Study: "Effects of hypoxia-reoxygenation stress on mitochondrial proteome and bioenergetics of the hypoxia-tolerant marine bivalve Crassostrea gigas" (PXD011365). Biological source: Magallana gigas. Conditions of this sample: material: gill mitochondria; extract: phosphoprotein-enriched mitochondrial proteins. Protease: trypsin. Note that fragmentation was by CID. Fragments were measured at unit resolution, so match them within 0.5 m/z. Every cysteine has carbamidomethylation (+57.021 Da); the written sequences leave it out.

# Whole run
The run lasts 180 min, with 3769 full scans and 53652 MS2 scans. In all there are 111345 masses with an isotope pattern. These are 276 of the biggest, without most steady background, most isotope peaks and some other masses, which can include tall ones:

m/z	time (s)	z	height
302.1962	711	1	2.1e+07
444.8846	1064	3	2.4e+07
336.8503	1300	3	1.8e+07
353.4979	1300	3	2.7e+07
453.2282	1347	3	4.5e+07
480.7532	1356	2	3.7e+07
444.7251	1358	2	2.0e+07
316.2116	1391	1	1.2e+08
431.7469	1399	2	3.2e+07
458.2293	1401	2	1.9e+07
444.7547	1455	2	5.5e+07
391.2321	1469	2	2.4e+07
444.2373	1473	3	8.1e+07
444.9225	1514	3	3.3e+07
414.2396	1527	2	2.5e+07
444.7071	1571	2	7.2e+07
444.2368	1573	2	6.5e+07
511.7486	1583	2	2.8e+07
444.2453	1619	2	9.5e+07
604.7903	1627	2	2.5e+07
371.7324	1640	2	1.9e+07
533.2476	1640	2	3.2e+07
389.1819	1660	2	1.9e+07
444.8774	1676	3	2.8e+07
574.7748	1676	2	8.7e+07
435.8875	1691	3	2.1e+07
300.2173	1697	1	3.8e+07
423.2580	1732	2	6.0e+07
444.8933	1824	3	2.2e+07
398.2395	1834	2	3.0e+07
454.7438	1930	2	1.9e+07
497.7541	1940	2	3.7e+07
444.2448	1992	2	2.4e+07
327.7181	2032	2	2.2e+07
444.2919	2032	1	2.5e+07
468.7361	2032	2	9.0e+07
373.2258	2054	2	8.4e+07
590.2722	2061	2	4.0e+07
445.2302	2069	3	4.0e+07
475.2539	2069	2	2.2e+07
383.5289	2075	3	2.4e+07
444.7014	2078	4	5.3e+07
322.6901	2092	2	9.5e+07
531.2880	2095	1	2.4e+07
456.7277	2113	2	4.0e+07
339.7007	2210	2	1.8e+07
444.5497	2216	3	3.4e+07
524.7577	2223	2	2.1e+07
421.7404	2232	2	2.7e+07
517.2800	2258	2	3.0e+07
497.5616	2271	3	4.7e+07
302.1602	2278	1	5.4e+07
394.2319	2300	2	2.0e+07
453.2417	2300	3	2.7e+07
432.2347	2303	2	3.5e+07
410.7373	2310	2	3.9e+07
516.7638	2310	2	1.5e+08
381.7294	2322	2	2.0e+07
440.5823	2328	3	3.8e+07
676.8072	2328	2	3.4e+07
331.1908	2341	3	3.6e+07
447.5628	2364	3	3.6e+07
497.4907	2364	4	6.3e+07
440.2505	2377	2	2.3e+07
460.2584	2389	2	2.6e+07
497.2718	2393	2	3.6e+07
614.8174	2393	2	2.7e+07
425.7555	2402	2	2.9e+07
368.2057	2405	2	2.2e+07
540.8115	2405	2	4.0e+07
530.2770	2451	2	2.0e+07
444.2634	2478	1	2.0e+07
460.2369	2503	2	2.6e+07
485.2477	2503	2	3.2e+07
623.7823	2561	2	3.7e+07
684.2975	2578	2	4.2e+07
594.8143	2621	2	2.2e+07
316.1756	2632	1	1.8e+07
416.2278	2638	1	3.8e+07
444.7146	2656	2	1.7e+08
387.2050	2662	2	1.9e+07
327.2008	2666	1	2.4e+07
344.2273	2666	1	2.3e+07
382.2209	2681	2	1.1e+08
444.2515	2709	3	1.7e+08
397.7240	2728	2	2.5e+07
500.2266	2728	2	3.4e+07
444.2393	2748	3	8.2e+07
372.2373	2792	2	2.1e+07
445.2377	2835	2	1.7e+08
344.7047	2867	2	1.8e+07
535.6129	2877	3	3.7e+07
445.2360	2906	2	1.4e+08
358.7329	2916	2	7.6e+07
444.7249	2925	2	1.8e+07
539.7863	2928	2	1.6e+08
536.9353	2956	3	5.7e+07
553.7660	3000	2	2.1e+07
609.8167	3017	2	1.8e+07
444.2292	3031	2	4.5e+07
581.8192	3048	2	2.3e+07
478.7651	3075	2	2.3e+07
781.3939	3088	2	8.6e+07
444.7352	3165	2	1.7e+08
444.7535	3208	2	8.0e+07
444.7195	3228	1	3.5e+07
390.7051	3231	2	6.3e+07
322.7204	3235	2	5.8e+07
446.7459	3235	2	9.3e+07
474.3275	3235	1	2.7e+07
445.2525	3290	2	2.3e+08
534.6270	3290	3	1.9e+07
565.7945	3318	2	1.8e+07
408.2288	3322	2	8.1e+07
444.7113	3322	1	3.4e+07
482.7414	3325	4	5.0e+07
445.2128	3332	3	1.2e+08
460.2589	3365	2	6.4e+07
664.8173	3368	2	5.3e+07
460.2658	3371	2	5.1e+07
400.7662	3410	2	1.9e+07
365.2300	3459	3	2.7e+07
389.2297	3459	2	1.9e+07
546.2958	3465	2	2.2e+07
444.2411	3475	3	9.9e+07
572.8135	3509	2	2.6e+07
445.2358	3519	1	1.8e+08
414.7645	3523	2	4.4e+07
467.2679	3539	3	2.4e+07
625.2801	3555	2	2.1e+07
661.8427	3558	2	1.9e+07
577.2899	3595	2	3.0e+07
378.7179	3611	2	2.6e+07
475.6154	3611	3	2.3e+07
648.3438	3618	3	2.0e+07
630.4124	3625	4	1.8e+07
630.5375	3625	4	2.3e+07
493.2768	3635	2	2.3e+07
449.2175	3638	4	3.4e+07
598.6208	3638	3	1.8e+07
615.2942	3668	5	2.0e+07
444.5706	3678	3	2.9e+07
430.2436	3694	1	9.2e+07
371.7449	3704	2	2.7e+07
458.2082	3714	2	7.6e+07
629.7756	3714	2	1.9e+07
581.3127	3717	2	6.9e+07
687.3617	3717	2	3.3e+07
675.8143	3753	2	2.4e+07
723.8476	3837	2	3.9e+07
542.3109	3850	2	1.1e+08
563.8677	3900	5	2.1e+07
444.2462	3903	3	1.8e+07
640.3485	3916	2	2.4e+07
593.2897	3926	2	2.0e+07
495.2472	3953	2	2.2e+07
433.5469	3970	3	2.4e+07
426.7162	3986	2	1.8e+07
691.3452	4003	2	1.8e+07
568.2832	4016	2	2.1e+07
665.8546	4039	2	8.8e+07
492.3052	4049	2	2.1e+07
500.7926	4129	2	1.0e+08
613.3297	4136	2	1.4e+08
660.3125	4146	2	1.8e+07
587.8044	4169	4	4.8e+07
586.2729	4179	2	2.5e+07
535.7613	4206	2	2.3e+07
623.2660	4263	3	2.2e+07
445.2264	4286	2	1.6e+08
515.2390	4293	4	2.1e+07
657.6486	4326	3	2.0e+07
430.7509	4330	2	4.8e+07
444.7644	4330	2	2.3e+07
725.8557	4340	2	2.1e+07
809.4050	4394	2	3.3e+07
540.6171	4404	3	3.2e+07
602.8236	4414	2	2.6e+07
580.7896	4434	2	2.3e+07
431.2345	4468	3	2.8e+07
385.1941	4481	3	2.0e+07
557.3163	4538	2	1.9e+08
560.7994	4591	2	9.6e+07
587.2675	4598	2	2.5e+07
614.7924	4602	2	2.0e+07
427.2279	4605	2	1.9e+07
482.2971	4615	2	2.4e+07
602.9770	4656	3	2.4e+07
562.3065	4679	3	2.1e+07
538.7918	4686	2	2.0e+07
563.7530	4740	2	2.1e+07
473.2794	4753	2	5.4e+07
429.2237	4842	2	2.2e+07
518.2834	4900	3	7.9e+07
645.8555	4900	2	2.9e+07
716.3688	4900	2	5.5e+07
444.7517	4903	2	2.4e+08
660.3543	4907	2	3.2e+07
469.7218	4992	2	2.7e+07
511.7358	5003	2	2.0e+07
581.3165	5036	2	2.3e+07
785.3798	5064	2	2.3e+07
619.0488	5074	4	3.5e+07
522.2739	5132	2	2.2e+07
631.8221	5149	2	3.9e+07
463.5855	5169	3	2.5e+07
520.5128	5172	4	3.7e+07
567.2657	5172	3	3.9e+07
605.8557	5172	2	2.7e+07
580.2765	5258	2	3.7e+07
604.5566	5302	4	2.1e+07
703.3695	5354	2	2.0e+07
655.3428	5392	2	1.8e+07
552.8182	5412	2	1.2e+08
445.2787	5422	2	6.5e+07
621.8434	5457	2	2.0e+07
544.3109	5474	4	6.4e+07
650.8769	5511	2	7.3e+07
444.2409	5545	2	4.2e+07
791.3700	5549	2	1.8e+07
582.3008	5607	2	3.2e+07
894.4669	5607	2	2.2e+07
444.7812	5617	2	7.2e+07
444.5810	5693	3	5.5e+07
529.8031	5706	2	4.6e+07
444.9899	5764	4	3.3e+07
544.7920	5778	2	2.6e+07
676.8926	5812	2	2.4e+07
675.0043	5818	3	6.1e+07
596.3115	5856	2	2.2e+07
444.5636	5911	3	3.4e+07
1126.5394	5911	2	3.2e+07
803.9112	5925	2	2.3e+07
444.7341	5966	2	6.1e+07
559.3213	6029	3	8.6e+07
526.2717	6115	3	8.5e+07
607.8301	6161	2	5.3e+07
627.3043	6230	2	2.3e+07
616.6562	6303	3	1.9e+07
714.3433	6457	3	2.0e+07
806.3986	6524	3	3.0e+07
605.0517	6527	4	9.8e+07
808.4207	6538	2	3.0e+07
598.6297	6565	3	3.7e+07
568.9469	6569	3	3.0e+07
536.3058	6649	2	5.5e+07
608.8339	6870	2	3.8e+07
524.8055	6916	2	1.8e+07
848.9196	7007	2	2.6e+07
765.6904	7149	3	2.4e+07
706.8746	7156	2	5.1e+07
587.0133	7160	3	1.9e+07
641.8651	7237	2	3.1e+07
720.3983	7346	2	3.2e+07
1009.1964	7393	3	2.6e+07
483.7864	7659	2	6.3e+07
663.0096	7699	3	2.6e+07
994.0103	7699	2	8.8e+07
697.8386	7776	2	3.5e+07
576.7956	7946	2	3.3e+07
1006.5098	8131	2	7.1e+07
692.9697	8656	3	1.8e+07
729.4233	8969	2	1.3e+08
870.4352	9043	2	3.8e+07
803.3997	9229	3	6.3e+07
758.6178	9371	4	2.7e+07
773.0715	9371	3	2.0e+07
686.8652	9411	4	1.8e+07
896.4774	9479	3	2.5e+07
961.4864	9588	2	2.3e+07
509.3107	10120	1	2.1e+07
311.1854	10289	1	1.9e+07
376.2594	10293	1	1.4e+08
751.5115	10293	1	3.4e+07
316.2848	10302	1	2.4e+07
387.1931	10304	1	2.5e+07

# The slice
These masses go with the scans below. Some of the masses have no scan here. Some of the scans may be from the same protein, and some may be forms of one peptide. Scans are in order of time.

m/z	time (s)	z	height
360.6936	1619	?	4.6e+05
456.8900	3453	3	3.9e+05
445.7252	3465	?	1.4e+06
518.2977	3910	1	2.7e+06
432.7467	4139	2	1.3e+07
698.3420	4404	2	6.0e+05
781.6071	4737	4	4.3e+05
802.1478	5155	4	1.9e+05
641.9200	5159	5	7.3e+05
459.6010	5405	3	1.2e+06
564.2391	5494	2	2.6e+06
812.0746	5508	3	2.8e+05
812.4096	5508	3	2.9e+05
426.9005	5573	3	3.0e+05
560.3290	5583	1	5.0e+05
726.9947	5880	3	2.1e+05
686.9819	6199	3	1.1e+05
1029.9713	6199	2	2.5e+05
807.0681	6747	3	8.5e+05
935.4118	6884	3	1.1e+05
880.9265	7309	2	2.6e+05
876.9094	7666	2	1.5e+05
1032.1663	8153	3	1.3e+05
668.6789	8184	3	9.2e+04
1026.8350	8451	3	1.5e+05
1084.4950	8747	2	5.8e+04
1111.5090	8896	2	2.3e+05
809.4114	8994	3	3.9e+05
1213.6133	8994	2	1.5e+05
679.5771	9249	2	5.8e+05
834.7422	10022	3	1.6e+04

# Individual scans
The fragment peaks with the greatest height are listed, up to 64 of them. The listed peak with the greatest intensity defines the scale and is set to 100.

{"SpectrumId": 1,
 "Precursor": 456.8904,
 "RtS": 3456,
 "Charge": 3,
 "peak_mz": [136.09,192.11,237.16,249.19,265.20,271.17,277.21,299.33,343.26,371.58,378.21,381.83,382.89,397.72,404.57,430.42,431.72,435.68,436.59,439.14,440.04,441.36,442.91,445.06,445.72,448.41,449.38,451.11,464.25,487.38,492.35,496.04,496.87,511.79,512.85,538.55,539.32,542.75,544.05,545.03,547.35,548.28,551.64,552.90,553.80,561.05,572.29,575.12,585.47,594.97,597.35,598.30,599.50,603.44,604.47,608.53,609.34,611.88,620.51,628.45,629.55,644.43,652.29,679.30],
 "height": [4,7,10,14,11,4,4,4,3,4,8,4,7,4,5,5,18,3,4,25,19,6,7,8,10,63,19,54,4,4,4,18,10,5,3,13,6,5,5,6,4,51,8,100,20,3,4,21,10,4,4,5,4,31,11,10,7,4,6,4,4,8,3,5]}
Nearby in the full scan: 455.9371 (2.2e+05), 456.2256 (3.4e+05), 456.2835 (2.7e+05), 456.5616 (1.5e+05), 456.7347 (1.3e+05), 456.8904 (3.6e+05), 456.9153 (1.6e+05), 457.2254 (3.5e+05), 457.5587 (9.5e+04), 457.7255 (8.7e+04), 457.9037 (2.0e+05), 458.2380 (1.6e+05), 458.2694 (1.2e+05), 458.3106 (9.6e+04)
Suggested sequence: YTNILSYDHSR
Estimated probability: 0.90
Protein: Protein-tyrosine-phosphatase (A0A8W8J3A0, Magallana gigas)
Annotated peaks: y7++ (439.14), y8++ (496.04), y9++ (552.90), y10++ (603.44), b2 (265.20), b4 (492.35), a2 (237.16), parent-H2O+++ (451.11)

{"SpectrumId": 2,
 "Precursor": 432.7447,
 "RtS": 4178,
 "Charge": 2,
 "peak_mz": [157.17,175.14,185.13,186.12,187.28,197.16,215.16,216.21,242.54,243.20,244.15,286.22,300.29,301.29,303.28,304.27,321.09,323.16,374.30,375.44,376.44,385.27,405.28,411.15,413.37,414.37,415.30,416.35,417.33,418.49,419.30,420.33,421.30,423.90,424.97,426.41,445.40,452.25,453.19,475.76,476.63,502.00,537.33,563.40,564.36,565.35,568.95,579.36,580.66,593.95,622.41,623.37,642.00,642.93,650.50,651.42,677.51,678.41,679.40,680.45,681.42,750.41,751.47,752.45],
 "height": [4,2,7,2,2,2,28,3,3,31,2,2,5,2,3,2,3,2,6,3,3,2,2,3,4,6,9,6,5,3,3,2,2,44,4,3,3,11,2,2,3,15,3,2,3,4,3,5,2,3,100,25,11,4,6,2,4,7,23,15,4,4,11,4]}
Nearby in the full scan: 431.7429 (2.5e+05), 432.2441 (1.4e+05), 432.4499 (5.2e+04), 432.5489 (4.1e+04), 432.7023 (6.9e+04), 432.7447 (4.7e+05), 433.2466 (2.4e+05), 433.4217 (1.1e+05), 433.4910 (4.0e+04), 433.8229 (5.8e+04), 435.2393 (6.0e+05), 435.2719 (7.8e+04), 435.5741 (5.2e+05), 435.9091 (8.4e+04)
Suggested sequence: LEGLSAFK
Estimated probability: 0.90
Protein: Methylglutaconyl-CoA hydratase, mitochondrial (A0A8W8M0Q4, Magallana gigas)
Annotated peaks: y4 (452.25), y5 (565.35), y6 (622.41), y7 (751.47), b2 (243.20), b3 (300.29), b4 (413.37), a2 (215.16), parent-H2O++ (423.90), y4 M+1 (453.19), y6 M+1 (623.37), y7 M+1 (752.45)

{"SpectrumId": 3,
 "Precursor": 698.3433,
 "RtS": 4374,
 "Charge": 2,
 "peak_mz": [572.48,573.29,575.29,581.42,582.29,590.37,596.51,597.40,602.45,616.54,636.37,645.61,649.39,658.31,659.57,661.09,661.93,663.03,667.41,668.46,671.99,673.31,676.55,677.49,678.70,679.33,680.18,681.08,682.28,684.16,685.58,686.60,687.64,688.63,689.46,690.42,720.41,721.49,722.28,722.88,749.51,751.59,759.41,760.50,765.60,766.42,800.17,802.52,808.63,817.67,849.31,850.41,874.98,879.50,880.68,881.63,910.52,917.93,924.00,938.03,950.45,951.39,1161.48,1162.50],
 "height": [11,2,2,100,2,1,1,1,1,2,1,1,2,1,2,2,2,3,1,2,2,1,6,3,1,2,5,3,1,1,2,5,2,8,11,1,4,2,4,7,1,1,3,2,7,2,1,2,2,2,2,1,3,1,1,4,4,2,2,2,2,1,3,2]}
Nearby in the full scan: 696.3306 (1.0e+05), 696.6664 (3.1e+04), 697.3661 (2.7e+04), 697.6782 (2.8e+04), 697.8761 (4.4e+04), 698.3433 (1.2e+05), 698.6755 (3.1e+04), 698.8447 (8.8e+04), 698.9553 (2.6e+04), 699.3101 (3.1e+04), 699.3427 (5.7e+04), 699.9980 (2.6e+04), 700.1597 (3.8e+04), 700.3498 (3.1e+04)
Suggested sequence: YAPNTEPFSIEK
Estimated probability: 0.90
Protein: Glutathione peroxidase (A0A8W8IS31, Magallana gigas)
Annotated peaks: y6 (720.41), y7 (849.31), y10 (1161.48), y10++ (581.42), y10-H2O++ (572.48), parent-H2O++ (689.46), y6 M+1 (721.49), y7 M+1 (850.41), y10 M+1 (1162.50)

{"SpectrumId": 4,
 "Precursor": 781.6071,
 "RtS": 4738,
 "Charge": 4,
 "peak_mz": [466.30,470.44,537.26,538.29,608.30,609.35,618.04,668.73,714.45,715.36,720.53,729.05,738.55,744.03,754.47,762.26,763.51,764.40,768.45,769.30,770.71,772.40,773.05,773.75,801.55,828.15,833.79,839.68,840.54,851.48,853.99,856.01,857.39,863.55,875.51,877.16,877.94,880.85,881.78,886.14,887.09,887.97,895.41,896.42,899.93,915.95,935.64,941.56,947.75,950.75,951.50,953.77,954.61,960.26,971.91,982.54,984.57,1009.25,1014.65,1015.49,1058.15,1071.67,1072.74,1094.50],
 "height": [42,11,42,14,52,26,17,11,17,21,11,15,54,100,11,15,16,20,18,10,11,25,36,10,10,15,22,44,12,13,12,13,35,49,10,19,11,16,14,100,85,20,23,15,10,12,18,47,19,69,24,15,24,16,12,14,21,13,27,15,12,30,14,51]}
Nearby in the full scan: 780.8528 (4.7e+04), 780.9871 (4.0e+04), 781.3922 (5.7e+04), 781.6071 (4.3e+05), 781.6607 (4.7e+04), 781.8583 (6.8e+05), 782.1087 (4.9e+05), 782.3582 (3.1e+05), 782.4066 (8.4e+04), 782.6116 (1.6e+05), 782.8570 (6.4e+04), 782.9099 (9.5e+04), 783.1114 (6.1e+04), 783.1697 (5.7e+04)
Suggested sequence: VFN(deam)GKEAAEMGVVNHSVEQNSDGDAAYQR
Estimated probability: 0.65
Next best: VFNGKEAAEMGVVN(deam)HSVEQNSDGDAAYQR, 0.10
Protein: Methylglutaconyl-CoA hydratase, mitochondrial (A0A8W8M0Q4, Magallana gigas), if the peptide is right
Annotated peaks under the best match: y3 (466.30), y4 (537.26), y5 (608.30), y8 (895.41), y9 (982.54), b12++ (618.04), b17++ (886.14), b18++ (950.75), b20++ (1071.67), b21+++ (744.03), b24+++ (839.68), b18-H2O++ or b27+++ (941.56), b19++ or y19-H2O++ (1014.65), y4 M+1 (538.29), y5 M+1 (609.35), y8 M+1 (896.42)

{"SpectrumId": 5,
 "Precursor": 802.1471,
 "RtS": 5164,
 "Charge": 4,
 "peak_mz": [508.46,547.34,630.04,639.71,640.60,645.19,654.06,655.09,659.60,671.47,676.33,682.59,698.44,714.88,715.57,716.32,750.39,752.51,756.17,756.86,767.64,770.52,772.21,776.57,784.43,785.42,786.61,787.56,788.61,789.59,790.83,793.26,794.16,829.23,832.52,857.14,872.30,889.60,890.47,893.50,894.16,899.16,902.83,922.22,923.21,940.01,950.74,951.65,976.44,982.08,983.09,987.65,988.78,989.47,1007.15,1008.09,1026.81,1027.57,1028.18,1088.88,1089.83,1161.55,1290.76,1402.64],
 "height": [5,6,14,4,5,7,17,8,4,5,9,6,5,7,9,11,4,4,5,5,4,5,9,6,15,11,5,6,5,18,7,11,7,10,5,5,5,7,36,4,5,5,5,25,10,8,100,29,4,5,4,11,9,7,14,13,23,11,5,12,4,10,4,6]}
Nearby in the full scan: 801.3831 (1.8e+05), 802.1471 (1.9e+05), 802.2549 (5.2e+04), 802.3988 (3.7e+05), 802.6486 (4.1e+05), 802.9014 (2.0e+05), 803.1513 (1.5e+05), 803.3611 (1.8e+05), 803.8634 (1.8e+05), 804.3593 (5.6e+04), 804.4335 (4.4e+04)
Suggested sequence: KNEQCKLEYLGGENNGIAVISMERPEAR
Estimated probability: 0.99
Protein: Methylglutaconyl-CoA hydratase, mitochondrial (A0A8W8M0Q4, Magallana gigas)
Annotated peaks: y11++ (630.04), y14++ (772.21), y15++ (829.23), y16++ (893.50), y17++ (922.22), y18++ (950.74), y19++ (1007.15), y20++ (1088.88), y27+++ (1026.81), b10++ (654.06), b14++ (832.52), b15++ (889.60), b26+++ (987.65), b12-H2O (1402.64)

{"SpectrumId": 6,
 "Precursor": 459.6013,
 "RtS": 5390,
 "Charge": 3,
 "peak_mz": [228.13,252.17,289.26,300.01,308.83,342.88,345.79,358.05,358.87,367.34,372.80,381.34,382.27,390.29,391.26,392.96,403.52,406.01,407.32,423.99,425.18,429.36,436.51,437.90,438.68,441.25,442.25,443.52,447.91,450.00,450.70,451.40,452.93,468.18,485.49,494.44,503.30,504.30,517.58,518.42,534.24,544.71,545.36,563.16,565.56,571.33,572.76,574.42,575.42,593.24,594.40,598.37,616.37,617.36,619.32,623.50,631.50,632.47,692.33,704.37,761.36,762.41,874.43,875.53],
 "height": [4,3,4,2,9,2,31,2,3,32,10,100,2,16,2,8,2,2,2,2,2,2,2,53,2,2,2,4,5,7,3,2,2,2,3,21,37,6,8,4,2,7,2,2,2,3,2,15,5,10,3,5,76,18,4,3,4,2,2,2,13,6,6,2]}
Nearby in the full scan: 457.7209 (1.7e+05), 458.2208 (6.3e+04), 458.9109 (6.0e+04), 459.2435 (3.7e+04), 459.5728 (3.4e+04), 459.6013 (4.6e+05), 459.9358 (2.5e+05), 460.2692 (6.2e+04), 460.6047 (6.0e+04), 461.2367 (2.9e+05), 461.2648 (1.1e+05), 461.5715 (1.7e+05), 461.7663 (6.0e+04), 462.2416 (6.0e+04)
Suggested sequence: DLHLNPAILTAAK
Estimated probability: 0.99
Protein: Succinate dehydrogenase cytochrome b560 subunit, mitochondrial (CGI_10016543, K1R921, Magallana gigas)
Annotated peaks: y3 (289.26), y4 (390.29), y5 (503.30), y5++ (252.17), y6 (616.37), y6++ (308.83), y8++ (392.96), y12++ (631.50), b5 (593.24), b6++ (345.79), b7 (761.36), b7++ (381.34), b8 (874.43), b8++ (437.90), b9++ (494.44), y6-H2O (598.37), y4 M+1 (391.26), y5 M+1 (504.30), b5 M+1 (594.40), y6 M+1 (617.36), b7 M+1 (762.41), b8 M+1 (875.53)

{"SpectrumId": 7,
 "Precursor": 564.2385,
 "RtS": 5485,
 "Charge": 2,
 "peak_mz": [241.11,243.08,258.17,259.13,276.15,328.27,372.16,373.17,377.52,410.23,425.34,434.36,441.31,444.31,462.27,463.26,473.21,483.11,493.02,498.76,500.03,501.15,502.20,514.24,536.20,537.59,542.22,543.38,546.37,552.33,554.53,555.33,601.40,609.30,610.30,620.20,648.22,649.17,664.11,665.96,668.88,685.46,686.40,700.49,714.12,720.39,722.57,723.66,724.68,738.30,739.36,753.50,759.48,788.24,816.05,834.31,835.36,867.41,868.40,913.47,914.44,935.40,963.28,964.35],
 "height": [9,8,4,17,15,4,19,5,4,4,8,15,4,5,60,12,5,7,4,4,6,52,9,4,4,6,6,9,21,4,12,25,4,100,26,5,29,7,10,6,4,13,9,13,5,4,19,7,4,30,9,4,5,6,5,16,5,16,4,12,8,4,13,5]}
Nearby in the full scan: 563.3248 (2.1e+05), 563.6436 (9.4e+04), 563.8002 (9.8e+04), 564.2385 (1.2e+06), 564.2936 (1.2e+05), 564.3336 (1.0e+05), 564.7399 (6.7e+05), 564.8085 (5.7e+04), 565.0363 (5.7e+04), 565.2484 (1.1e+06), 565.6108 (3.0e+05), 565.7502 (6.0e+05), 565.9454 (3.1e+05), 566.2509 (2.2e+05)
Suggested sequence: EMEEFWEK
Estimated probability: 0.99
Protein: Succinate dehydrogenase cytochrome b560 subunit, mitochondrial (CGI_10016543, K1R921, Magallana gigas)
Annotated peaks: y2 (276.15), y3 (462.27), y4 (609.30), y5 (738.30), y6 (867.41), y6++ (434.36), y2-H2O (258.17), y2-NH3 (259.13), y3-H2O (444.31), y5-H2O (720.39), y6-H2O++ (425.34), b2-H2O (243.08), b3-H2O (372.16), b4-H2O (501.15), b5-H2O (648.22), b6-H2O (834.31), b7-H2O (963.28), parent-H2O++ (555.33), b3-H2O M+1 (373.17), y3 M+1 (463.26), b4-H2O M+1 (502.20), y4 M+1 (610.30), b5-H2O M+1 (649.17), y5 M+1 (739.36), b6-H2O M+1 (835.36), y6 M+1 (868.40), b7-H2O M+1 (964.35)

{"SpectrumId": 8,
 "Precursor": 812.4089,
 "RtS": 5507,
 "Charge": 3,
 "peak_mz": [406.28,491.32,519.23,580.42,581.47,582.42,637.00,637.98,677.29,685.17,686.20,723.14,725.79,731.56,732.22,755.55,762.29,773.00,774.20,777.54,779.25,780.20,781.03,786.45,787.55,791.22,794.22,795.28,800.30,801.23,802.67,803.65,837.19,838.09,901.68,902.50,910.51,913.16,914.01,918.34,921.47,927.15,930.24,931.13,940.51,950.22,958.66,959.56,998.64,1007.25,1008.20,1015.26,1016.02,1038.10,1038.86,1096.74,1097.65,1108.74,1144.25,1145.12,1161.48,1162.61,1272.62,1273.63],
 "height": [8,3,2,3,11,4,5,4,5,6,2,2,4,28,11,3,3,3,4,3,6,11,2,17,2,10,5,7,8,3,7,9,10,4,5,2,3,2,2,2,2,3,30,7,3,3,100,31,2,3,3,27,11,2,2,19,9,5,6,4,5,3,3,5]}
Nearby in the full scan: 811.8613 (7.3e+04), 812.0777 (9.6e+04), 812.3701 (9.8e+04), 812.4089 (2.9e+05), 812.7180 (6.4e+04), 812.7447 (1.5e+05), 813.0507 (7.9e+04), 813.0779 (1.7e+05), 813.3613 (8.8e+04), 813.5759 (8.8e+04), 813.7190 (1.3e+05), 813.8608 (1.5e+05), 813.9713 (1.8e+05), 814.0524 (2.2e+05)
Suggested sequence: LEYLGGENNGIAVISM(ox)ERPEAR as its M+1 isotope
Estimated probability: 0.85
Protein: Methylglutaconyl-CoA hydratase, mitochondrial (A0A8W8M0Q4, Magallana gigas)
Annotated peaks: y14++ (780.20), y15++ (837.19), y16++ (901.68), y17++ (930.24), y18++ (958.66), y19++ (1015.26), y20++ (1096.74), y20+++ (731.56), b3 (406.28), b4 (519.23), b7 (762.29)

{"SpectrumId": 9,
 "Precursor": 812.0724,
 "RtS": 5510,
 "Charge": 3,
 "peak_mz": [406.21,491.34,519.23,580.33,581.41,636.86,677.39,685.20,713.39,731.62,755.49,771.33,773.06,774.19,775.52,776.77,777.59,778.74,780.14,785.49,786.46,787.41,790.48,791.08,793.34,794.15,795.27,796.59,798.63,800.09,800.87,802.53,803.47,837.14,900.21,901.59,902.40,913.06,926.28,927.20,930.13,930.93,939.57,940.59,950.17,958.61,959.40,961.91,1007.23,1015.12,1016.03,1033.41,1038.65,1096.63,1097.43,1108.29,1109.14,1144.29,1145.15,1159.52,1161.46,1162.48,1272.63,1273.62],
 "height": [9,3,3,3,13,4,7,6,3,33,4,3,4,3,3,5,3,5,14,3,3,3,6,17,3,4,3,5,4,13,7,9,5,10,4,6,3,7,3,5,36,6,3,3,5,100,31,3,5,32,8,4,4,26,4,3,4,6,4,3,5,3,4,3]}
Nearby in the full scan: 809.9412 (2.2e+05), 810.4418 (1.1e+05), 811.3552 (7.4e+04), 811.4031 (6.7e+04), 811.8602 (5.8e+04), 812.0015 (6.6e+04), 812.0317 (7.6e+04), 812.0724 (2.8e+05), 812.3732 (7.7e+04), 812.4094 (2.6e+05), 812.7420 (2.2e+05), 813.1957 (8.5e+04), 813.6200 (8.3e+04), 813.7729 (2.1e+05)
Suggested sequence: LEYLGGENNGIAVISM(ox)ERPEAR
Estimated probability: 0.90
Protein: Methylglutaconyl-CoA hydratase, mitochondrial (A0A8W8M0Q4, Magallana gigas)
Annotated peaks: y14++ (780.14), y15++ (837.14), y16++ (901.59), y17++ (930.13), y18++ (958.61), y19++ (1015.12), y20++ (1096.63), y20+++ (731.62), b3 (406.21), b4 (519.23)

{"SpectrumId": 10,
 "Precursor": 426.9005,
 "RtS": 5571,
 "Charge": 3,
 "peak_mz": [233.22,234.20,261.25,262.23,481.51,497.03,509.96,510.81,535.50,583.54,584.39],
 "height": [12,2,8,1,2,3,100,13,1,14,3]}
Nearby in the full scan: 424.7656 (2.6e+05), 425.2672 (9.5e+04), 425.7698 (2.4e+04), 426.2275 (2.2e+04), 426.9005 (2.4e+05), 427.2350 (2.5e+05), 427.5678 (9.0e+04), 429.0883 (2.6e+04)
Suggested sequence: LFGGMLEDIKR
Estimated probability: 0.90
Protein: Anion exchange protein (A0A8W8KXZ1, Magallana gigas)
Annotated peaks: y8++ (481.51), y9++ (509.96), y10++ (583.54), b2 (261.25), a2 (233.22)

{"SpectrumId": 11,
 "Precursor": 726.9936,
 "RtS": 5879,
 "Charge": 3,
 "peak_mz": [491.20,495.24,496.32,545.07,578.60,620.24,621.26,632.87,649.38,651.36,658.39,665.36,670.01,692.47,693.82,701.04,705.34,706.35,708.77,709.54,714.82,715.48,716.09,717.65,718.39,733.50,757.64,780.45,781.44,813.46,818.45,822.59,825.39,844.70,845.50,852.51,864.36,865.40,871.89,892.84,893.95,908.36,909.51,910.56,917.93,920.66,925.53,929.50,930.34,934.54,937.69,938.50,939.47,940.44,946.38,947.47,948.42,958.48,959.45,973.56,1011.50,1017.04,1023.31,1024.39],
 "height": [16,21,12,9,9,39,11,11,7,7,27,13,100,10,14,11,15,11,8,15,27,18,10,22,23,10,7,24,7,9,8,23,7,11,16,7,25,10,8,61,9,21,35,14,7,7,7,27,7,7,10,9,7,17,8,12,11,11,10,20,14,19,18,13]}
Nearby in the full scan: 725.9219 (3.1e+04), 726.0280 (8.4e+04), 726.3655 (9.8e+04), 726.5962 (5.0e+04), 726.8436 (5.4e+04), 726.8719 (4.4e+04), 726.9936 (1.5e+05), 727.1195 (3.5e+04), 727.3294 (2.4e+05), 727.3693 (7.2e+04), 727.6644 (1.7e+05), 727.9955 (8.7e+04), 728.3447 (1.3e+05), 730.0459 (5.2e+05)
Suggested sequence: TGYDVEKTEYEMLEEGASK
Estimated probability: 0.99
Protein: Dynactin subunit 2 (A0A8W8MFQ6, Magallana gigas)
Annotated peaks: y5 (491.20), y6 (620.24), y7 (733.50), y8 (864.36), y12++ (693.82), y14++ (822.59), y15++ (871.89), b6 (665.36), b9 (1023.31), b11++ (658.39), b13++ (780.45), b15++ (909.51), b17++ (973.56), b18++ (1017.04), b11-H2O++ (649.38), y6 M+1 (621.26), y8 M+1 (865.40), b9 M+1 (1024.39)

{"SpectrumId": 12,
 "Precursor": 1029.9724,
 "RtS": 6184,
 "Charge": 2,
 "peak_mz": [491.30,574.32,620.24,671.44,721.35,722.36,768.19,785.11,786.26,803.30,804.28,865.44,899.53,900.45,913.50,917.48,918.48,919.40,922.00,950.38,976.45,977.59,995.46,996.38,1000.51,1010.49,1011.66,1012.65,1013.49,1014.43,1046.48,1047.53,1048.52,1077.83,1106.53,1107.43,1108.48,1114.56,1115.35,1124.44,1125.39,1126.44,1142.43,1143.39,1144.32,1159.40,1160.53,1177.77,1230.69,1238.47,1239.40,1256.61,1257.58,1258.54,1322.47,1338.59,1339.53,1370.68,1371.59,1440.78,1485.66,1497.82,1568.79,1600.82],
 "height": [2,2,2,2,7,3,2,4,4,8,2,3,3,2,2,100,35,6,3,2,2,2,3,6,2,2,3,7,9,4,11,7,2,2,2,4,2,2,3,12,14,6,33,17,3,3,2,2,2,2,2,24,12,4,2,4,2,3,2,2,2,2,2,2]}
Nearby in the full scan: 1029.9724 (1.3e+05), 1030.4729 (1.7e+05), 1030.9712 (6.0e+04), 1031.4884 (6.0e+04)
Suggested sequence: DTLEDDNPLEPVTEESAGK
Estimated probability: 0.99
Protein: MAGUK p55 subfamily member 6 (A0A8W8KU66, Magallana gigas)
Annotated peaks: y6 (620.24), y7 (721.35), y9 (917.48), y10 (1046.48), y12 (1256.61), y13 (1370.68), y16++ (865.44), y17++ (922.00), b7 (803.30), b9 (1013.49), b10 (1142.43), b12 (1338.59), y9-H2O (899.53), b9-H2O (995.46), b9-NH3 (996.38), b10-H2O (1124.44), b10-NH3 (1125.39), y7 M+1 (722.36), b7 M+1 (804.28), y9 M+1 (918.48), b9 M+1 (1014.43), y10 M+1 (1047.53), b10-NH3 M+1 (1126.44), b10 M+1 (1143.39), y12 M+1 (1257.58), b12 M+1 (1339.53), y13 M+1 (1371.59)

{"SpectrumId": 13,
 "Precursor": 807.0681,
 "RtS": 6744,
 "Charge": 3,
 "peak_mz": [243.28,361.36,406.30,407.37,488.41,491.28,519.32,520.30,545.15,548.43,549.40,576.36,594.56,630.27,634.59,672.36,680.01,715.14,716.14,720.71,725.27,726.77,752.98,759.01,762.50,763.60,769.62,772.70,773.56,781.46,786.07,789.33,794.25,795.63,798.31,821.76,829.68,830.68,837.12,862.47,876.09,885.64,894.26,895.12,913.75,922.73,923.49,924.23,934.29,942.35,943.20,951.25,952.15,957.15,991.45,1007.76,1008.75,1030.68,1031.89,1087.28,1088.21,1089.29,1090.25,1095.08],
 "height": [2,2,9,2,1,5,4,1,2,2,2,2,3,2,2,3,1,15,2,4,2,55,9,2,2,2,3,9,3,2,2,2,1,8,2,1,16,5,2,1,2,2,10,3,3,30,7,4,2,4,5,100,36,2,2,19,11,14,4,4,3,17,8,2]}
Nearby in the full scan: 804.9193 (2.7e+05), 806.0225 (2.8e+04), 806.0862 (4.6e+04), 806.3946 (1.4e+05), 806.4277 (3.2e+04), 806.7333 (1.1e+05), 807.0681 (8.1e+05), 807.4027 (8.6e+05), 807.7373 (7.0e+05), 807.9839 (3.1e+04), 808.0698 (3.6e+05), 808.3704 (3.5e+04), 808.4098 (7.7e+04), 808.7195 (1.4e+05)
Against scan 9, the neutral mass is about 15.01 Da lighter. The peaks in common include scan 9's b3 and b4. Moved by the same mass, divided by the ion's charge: that scan's y14++ to 772.70, y15++ to 829.68, y16++ to 894.26, y17++ to 922.73, y18++ to 951.25.
Suggested sequence: LEYLGGENN(deam)GIAVISMERPEAR
Estimated probability: 0.95
Protein: Methylglutaconyl-CoA hydratase, mitochondrial (A0A8W8M0Q4, Magallana gigas)
Annotated peaks: y13++ (715.14), y14++ (772.70), y15++ (829.68), y16++ (894.26), y17++ (922.73), y18++ (951.25), y19++ (1007.76), y20++ (1089.29), y20+++ (726.77), b3 (406.30), b4 (519.32), b7 (762.50), b9 (991.45), b3 M+1 (407.37), b4 M+1 (520.30)

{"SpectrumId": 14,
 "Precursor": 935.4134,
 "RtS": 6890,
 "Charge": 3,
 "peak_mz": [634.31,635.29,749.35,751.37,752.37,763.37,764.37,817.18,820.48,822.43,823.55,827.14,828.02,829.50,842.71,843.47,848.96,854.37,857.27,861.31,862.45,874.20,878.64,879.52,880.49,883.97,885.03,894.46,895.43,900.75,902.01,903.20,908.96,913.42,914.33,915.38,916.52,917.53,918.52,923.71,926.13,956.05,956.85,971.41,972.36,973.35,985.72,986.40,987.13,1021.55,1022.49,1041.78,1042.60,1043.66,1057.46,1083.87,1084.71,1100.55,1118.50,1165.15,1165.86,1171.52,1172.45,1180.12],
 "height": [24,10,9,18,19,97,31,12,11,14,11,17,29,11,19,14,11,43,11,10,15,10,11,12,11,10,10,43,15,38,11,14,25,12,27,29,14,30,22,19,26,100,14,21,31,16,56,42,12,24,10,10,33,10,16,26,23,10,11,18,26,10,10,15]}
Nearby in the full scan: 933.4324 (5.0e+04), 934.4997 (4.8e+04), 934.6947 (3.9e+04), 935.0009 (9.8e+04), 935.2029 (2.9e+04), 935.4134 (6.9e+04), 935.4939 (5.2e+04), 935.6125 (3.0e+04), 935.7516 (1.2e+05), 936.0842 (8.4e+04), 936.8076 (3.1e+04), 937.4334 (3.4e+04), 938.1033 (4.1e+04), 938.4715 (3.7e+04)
Suggested sequence: LLPTEDDEGSDYINANYMPGYSSPR
Estimated probability: 0.90
Protein: Protein-tyrosine-phosphatase (A0A8W8J3A0, Magallana gigas)
Annotated peaks: y7 (763.37), y8 (894.46), y10 (1171.52), b8 (913.42), b17++ (956.05), b18++ (1021.55), b21++ (1180.12), y14++ or b15++ (817.18), y9 or b10 (1057.46), y7 M+1 (764.37)

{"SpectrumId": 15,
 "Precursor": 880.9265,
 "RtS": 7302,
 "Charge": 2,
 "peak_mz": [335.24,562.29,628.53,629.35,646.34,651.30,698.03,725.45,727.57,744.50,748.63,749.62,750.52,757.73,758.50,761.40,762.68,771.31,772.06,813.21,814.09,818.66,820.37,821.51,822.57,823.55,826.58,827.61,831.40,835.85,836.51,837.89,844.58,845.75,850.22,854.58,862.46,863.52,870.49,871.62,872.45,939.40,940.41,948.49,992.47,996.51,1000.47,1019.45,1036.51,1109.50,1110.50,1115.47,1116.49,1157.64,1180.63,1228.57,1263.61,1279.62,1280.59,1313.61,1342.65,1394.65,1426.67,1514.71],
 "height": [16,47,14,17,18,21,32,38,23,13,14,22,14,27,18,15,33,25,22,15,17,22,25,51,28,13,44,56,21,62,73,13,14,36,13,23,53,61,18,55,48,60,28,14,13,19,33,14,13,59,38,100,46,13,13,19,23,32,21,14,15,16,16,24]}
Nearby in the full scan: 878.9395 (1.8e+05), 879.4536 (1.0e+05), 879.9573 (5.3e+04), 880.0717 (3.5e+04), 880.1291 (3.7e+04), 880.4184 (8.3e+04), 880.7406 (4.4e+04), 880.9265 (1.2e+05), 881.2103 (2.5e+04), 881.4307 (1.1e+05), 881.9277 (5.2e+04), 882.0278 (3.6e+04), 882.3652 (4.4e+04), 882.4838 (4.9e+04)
Suggested sequence: VFGDNIDQFYNLSTK
Estimated probability: 0.99
Protein: Chloride channel protein (CGI_10012229, K1RFY1, Magallana gigas)
Annotated peaks: y3 (335.24), y5 (562.29), y6 (725.45), y7 (872.45), y8 (1000.47), y9 (1115.47), y10 (1228.57), y11 (1342.65), y13 (1514.71), y14++ (831.40), b6 (646.34), b7 (761.40), b9 (1036.51), b11 (1313.61), b12 (1426.67), b6-NH3 (629.35), b9-NH3 (1019.45), parent-H2O++ (871.62), y9 M+1 (1116.49)

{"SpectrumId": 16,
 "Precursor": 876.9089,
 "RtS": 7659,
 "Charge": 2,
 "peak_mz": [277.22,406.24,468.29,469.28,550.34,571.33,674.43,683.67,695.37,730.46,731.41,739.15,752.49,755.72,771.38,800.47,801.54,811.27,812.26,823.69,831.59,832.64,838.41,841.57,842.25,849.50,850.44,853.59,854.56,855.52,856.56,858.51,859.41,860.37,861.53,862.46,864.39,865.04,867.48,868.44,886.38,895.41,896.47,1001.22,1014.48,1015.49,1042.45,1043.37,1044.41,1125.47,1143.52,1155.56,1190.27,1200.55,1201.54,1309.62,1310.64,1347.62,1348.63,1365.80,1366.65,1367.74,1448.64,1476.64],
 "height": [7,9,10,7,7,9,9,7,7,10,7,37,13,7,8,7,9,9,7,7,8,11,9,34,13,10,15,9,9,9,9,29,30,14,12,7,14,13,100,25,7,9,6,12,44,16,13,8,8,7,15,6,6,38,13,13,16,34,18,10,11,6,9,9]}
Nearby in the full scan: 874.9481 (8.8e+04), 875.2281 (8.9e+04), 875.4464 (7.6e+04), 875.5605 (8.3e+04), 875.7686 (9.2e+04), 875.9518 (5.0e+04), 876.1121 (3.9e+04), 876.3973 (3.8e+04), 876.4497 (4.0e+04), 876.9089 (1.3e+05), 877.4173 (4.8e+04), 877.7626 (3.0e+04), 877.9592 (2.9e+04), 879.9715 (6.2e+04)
Suggested sequence: YLEFGEFN(deam)GNLYGTK
Estimated probability: 0.99
Protein: MAGUK p55 subfamily member 6 (A0A8W8KU66, Magallana gigas)
Annotated peaks: y4 (468.29), y6 (695.37), y7 (752.49), y8 (867.48), y9 (1014.48), y10 (1143.52), y11 (1200.55), y12 (1347.62), y12++ (674.43), y13 (1476.64), b2 (277.22), b3 (406.24), b7 (886.38), b12 (1448.64), y8-H2O (849.50), y8-NH3 (850.44), y10-H2O (1125.47), b10-NH3 (1155.56), y13++ or b6 (739.15), y8 M+1 (868.44), y9 M+1 (1015.49), y11 M+1 (1201.54), y12 M+1 (1348.63)

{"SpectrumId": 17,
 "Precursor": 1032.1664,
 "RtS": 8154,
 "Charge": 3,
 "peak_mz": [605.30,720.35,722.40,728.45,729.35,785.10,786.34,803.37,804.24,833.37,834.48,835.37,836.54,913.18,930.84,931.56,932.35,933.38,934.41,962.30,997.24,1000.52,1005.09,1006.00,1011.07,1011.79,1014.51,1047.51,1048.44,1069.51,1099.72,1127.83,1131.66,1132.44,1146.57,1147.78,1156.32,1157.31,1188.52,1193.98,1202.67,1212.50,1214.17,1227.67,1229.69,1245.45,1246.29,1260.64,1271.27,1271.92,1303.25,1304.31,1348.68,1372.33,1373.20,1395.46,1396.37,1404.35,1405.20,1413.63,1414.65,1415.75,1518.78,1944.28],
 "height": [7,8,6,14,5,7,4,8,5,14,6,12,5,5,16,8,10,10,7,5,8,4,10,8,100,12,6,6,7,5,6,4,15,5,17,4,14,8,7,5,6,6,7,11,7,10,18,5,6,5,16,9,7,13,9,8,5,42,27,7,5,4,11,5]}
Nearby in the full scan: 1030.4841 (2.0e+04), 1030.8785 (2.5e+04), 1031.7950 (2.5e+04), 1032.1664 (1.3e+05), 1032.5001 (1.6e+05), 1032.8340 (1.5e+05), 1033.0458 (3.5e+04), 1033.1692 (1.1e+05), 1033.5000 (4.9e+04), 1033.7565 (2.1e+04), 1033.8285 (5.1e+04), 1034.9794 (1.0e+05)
Suggested sequence: (ac)-M(ox)DNQQQPVRDQGLISVASHVLDDSDIR
Estimated probability: 0.99
Protein: Anion exchange protein (A0A8W8KXZ1, Magallana gigas)
Annotated peaks: y5 (605.30), y6 (720.35), y7 (833.37), y8 (932.35), y9 (1069.51), y10 (1156.32), y11 (1227.67), y13 (1413.63), y17++ (913.18), y19++ (1048.44), y21++ (1146.57), b6 (803.37), b12++ (728.45), b20++ (1131.66), b22++ (1245.45), b23++ (1303.25), b25++ (1404.35), b6 M+1 (804.24), y7 M+1 (834.48), y10 M+1 (1157.31), y13 M+1 (1414.65)

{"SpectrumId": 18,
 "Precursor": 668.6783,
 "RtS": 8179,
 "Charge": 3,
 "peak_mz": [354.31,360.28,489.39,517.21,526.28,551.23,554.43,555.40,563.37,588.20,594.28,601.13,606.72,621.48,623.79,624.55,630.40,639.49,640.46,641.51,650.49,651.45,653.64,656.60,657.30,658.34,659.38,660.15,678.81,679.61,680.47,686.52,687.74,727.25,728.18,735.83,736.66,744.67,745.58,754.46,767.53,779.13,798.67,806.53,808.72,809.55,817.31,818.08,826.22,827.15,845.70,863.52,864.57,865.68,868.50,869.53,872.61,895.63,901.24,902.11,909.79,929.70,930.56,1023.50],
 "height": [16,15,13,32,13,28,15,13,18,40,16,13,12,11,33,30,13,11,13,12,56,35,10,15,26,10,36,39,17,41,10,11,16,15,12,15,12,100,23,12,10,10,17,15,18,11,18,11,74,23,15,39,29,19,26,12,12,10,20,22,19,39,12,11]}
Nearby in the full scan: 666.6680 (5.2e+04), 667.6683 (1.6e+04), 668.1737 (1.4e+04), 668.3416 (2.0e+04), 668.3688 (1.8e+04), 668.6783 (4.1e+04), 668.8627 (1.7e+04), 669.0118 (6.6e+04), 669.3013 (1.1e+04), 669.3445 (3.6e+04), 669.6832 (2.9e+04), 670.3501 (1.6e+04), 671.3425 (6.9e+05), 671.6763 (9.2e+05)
Suggested sequence: (pyro)-QLEYLQHQLNDLHLEK
Estimated probability: 0.99
Protein: Dynactin subunit 2 (A0A8W8MFQ6, Magallana gigas)
Annotated peaks: y4 (526.28), y5 (639.49), y6 (754.46), y7 (868.50), y10++ (623.79), y12++ (744.67), y13++ (826.22), b3 (354.31), b4 (517.21), b5 (630.40), b8 (1023.50), b13++ (808.72), b15++ (929.70), y7 M+1 (869.53)

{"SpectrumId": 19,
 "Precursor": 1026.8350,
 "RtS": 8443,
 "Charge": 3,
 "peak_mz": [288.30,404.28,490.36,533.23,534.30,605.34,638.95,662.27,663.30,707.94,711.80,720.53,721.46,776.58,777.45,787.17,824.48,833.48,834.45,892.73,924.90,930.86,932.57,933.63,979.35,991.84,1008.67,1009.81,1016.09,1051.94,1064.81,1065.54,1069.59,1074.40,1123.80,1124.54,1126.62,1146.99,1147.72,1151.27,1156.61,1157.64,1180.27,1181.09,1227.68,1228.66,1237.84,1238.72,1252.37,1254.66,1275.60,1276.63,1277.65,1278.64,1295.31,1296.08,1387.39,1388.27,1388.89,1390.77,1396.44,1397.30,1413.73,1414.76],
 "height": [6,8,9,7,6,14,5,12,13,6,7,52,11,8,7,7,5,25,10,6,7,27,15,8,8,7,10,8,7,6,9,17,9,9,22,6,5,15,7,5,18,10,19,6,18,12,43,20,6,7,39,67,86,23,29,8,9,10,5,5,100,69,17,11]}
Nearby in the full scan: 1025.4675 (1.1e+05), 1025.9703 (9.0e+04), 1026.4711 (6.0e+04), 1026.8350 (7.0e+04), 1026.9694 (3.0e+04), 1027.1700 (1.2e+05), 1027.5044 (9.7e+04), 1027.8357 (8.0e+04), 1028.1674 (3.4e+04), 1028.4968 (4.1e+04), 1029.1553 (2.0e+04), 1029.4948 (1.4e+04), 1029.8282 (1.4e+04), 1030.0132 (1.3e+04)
Against scan 17, this peptide measures about 15.99 Da lighter. Recurring here: scan 17's y5, y7, y8, y9, y10, y11, y13 and y21++. Moved by the same mass, divided by the ion's charge: scan 17's b20++ to 1123.80, b22++ to 1237.84, b23++ to 1295.31, b25++ to 1396.44.
Suggested sequence: (ac)-MDNQQQPVRDQGLISVASHVLDDSDIR
Estimated probability: 0.99
Protein: Anion exchange protein (A0A8W8KXZ1, Magallana gigas)
Annotated peaks: y2 (288.30), y4 (490.36), y5 (605.34), y7 (833.48), y8 (932.57), y9 (1069.59), y10 (1156.61), y11 (1227.68), y13 (1413.73), y21++ (1146.99), b10 (1254.66), b19++ (1074.40), b20++ (1123.80), b21++ (1180.27), b22++ (1237.84), b23++ (1295.31), b25++ (1396.44), b14-H2O++ (824.48), y6 or b12++ (720.53), b25-H2O++ or y25-NH3++ (1387.39), y7 M+1 (834.45), y8 M+1 (933.63), y10 M+1 (1157.64), y11 M+1 (1228.66), y13 M+1 (1414.76)

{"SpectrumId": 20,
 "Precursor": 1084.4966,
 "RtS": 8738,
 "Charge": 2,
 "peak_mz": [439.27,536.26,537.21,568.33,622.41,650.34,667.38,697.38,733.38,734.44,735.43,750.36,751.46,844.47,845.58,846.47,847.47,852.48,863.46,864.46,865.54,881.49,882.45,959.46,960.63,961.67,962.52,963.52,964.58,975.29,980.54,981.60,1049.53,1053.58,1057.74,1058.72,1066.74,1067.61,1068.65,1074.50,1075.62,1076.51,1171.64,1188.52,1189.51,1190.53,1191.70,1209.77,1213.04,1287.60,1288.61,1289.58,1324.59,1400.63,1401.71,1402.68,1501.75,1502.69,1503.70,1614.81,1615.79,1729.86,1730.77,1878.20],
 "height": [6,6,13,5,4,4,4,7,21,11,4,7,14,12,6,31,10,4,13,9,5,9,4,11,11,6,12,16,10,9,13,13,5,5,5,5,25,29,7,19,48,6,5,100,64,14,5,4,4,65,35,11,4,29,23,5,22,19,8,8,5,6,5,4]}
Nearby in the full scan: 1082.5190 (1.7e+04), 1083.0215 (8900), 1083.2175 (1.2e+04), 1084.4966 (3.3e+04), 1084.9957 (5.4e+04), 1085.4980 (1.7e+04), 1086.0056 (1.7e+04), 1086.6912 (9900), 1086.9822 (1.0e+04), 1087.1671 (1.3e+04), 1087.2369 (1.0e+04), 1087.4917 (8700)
Suggested sequence: QYFDLTLVNDDFEETYR
Estimated probability: 0.99
Protein: MAGUK p55 subfamily member 6 (A0A8W8KU66, Magallana gigas)
Annotated peaks: y4 (568.33), y5 (697.38), y6 (844.47), y7 (959.46), y8 (1074.50), y9 (1188.52), y10 (1287.60), y11 (1400.63), y12 (1501.75), y13 (1614.81), b5 (667.38), b7 (881.49), b8 (980.54), b10 (1209.77), b11 (1324.59), y9-NH3 (1171.64), b4-H2O (536.26), b4-NH3 (537.21), b5-NH3 (650.34), b6-H2O (750.36), b7-H2O (863.46), b8-H2O (962.52), b8-NH3 (963.52), b6-NH3 or y12++ (751.46), parent-H2O++ (1075.62), y6 M+1 (845.58), b7 M+1 (882.45), b8-NH3 M+1 (964.58), y9 M+1 (1189.51), y10 M+1 (1288.61), y11 M+1 (1401.71), y12 M+1 (1502.69), y13 M+1 (1615.79)

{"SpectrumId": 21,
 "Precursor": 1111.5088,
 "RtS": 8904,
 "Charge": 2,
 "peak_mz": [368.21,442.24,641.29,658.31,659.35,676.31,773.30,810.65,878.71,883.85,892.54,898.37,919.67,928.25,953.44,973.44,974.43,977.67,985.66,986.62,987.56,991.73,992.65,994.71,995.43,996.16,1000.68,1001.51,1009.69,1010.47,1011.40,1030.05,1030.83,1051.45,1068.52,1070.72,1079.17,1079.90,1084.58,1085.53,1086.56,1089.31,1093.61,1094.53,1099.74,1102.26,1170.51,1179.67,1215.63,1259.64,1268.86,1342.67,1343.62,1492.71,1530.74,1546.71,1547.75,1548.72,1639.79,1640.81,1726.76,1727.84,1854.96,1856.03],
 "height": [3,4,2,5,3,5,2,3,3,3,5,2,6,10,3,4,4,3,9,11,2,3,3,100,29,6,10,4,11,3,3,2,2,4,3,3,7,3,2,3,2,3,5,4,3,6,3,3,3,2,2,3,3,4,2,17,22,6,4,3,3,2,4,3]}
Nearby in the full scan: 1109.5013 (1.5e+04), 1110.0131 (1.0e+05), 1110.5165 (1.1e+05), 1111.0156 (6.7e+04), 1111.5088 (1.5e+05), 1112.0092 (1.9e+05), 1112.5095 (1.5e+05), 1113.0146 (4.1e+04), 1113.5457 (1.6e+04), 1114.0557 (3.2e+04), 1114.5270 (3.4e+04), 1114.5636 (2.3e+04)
Suggested sequence: YAPNTEPFSIEKDFSQYW
Estimated probability: 0.99
Protein: Glutathione peroxidase (A0A8W8IS31, Magallana gigas)
Annotated peaks: y2 (368.21), y7 (973.44), y9 (1215.63), y12 (1546.71), y16++ (994.71), y17++ (1030.05), b6 (676.31), b7 (773.30), b13 (1492.71), b14 (1639.79), b15 (1726.76), b16 (1854.96), b16++ (928.25), b17++ (1009.69), y8-NH3 (1085.53), y16-H2O++ (985.66), b6-H2O (658.31), b17-H2O++ (1000.68), a8 (892.54), y8-NH3 M+1 (1086.56), b14 M+1 (1640.81), b15 M+1 (1727.84), b16 M+1 (1856.03)

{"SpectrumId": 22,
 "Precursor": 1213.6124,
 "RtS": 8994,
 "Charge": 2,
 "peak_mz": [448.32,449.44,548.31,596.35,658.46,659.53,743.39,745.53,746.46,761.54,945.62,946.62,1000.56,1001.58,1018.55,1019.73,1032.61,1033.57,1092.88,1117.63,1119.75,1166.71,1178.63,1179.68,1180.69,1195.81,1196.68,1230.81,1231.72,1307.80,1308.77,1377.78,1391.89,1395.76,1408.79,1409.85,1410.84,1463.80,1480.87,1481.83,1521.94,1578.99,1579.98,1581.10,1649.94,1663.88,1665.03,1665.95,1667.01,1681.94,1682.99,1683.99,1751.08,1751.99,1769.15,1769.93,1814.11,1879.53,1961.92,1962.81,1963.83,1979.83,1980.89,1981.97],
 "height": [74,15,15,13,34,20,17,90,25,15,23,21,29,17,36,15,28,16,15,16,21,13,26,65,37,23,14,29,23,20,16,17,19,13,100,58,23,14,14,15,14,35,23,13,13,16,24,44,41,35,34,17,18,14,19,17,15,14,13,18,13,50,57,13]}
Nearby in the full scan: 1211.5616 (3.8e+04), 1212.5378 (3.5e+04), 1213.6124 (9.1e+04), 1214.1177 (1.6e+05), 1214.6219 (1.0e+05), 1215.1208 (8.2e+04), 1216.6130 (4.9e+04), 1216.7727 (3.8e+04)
Suggested sequence: ELQNEFSGITQFSSLSPIPGFK
Estimated probability: 0.99
Protein: Malonyl-CoA decarboxylase, mitochondrial (A0A8W8J6I6, Magallana gigas)
Annotated peaks: y4 (448.32), y6 (658.46), y7 (745.53), y9 (945.62), y10 (1032.61), y11 (1179.68), y12 (1307.80), y13 (1408.79), y14 (1521.94), y15 (1578.99), y16 (1665.95), y20++ (1092.88), b9 (1018.55), b13 (1481.83), b15 (1681.94), b5-H2O (596.35), b6-H2O (743.39), b9-H2O (1000.56), b12-NH3 (1377.78), b13-H2O (1463.80), b15-H2O (1663.88), b18-NH3 (1961.92), b6 or y14++ (761.54), y4 M+1 (449.44), y7 M+1 (746.46), b9 M+1 (1019.73), y10 M+1 (1033.57), y11 M+1 (1180.69), y12 M+1 (1308.77), y13 M+1 (1409.85), y15 M+1 (1579.98), y16 M+1 (1667.01), b15 M+1 (1682.99), b18-NH3 M+1 (1962.81)

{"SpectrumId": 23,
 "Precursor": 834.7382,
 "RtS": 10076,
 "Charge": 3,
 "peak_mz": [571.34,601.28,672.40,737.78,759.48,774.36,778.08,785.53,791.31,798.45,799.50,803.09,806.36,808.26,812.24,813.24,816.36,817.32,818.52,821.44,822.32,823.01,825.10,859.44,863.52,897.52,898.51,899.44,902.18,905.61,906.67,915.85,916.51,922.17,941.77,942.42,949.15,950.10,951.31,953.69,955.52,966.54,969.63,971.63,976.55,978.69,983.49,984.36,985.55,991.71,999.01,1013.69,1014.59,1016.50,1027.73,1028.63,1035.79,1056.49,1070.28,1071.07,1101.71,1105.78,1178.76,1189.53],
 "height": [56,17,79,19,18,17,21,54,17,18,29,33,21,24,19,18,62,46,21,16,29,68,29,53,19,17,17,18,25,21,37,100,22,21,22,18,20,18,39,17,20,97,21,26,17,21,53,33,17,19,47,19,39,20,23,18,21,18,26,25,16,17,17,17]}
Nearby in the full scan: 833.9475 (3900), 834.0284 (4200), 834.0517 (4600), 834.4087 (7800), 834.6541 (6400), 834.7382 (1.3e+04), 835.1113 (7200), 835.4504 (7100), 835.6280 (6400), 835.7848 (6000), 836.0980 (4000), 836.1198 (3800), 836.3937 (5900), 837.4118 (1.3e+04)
Suggested sequence: none found

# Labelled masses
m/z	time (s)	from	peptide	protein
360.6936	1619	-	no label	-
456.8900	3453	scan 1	YTNILSYDHSR	Protein-tyrosine-phosphatase (A0A8W8J3A0)
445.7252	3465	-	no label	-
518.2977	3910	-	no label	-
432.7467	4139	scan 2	LEGLSAFK	Methylglutaconyl-CoA hydratase, mitochondrial (A0A8W8M0Q4)
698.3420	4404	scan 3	YAPNTEPFSIEK	Glutathione peroxidase (A0A8W8IS31)
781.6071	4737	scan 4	VFN(deam)GKEAAEMGVVNHSVEQNSDGDAAYQR (uncertain)	Methylglutaconyl-CoA hydratase, mitochondrial (A0A8W8M0Q4), if the peptide is right
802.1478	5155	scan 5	KNEQCKLEYLGGENNGIAVISMERPEAR	Methylglutaconyl-CoA hydratase, mitochondrial (A0A8W8M0Q4)
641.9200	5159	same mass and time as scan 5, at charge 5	KNEQCKLEYLGGENNGIAVISMERPEAR	Methylglutaconyl-CoA hydratase, mitochondrial (A0A8W8M0Q4)
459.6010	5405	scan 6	DLHLNPAILTAAK	Succinate dehydrogenase cytochrome b560 subunit, mitochondrial (K1R921)
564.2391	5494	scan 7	EMEEFWEK	Succinate dehydrogenase cytochrome b560 subunit, mitochondrial (K1R921)
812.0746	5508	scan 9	LEYLGGENNGIAVISM(ox)ERPEAR	Methylglutaconyl-CoA hydratase, mitochondrial (A0A8W8M0Q4)
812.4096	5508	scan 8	LEYLGGENNGIAVISM(ox)ERPEAR as its M+1 isotope	Methylglutaconyl-CoA hydratase, mitochondrial (A0A8W8M0Q4)
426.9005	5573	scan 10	LFGGMLEDIKR	Anion exchange protein (A0A8W8KXZ1)
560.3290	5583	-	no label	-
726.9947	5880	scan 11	TGYDVEKTEYEMLEEGASK	Dynactin subunit 2 (A0A8W8MFQ6)
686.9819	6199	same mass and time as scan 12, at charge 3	DTLEDDNPLEPVTEESAGK	MAGUK p55 subfamily member 6 (A0A8W8KU66)
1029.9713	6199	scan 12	DTLEDDNPLEPVTEESAGK	MAGUK p55 subfamily member 6 (A0A8W8KU66)
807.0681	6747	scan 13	LEYLGGENN(deam)GIAVISMERPEAR	Methylglutaconyl-CoA hydratase, mitochondrial (A0A8W8M0Q4)
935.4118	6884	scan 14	LLPTEDDEGSDYINANYMPGYSSPR	Protein-tyrosine-phosphatase (A0A8W8J3A0)
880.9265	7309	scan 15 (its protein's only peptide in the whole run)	VFGDNIDQFYNLSTK	Chloride channel protein (K1RFY1) (rests on one peptide)
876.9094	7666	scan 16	YLEFGEFN(deam)GNLYGTK	MAGUK p55 subfamily member 6 (A0A8W8KU66)
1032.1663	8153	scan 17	(ac)-M(ox)DNQQQPVRDQGLISVASHVLDDSDIR	Anion exchange protein (A0A8W8KXZ1)
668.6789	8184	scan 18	(pyro)-QLEYLQHQLNDLHLEK	Dynactin subunit 2 (A0A8W8MFQ6)
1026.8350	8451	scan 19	(ac)-MDNQQQPVRDQGLISVASHVLDDSDIR	Anion exchange protein (A0A8W8KXZ1)
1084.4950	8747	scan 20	QYFDLTLVNDDFEETYR	MAGUK p55 subfamily member 6 (A0A8W8KU66)
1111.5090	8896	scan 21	YAPNTEPFSIEKDFSQYW	Glutathione peroxidase (A0A8W8IS31)
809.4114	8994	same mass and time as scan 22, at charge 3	ELQNEFSGITQFSSLSPIPGFK	Malonyl-CoA decarboxylase, mitochondrial (A0A8W8J6I6)
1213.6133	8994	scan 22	ELQNEFSGITQFSSLSPIPGFK	Malonyl-CoA decarboxylase, mitochondrial (A0A8W8J6I6)
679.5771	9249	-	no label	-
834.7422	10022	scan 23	no label	-

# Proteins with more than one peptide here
- Scans 1 and 14: 2 peptides of Protein-tyrosine-phosphatase (A0A8W8J3A0, Magallana gigas). These scans cover residues 2132-2142 and 2145-2169 of its 2435 residues.
- Scans 2, 5, 8, 9 and 13: 3 peptides of Methylglutaconyl-CoA hydratase, mitochondrial (A0A8W8M0Q4, Magallana gigas). These scans cover residues 39-66 and 288-295 of its 305 residues. Scan 4 may belong here too.
- Scans 3 and 21: 2 peptides of Glutathione peroxidase (A0A8W8IS31, Magallana gigas). These scans cover residues 162-179 of its 179 residues.
- Scans 6 and 7: 2 peptides of Succinate dehydrogenase cytochrome b560 subunit, mitochondrial (CGI_10016543, K1R921, Magallana gigas). These scans cover residues 48-55 and 116-128 of its 181 residues.
- Scans 10, 17 and 19: 2 peptides of Anion exchange protein (A0A8W8KXZ1, Magallana gigas). These scans cover residues 1-27 and 471-481 of its 1168 residues.
- Scans 11 and 18: 2 peptides of Dynactin subunit 2 (A0A8W8MFQ6, Magallana gigas). These scans cover residues 166-184 and 230-245 of its 487 residues.
- Scans 12, 16 and 20: 3 peptides of MAGUK p55 subfamily member 6 (A0A8W8KU66, Magallana gigas). These scans cover residues 57-75, 427-441 and 532-548 of its 570 residues.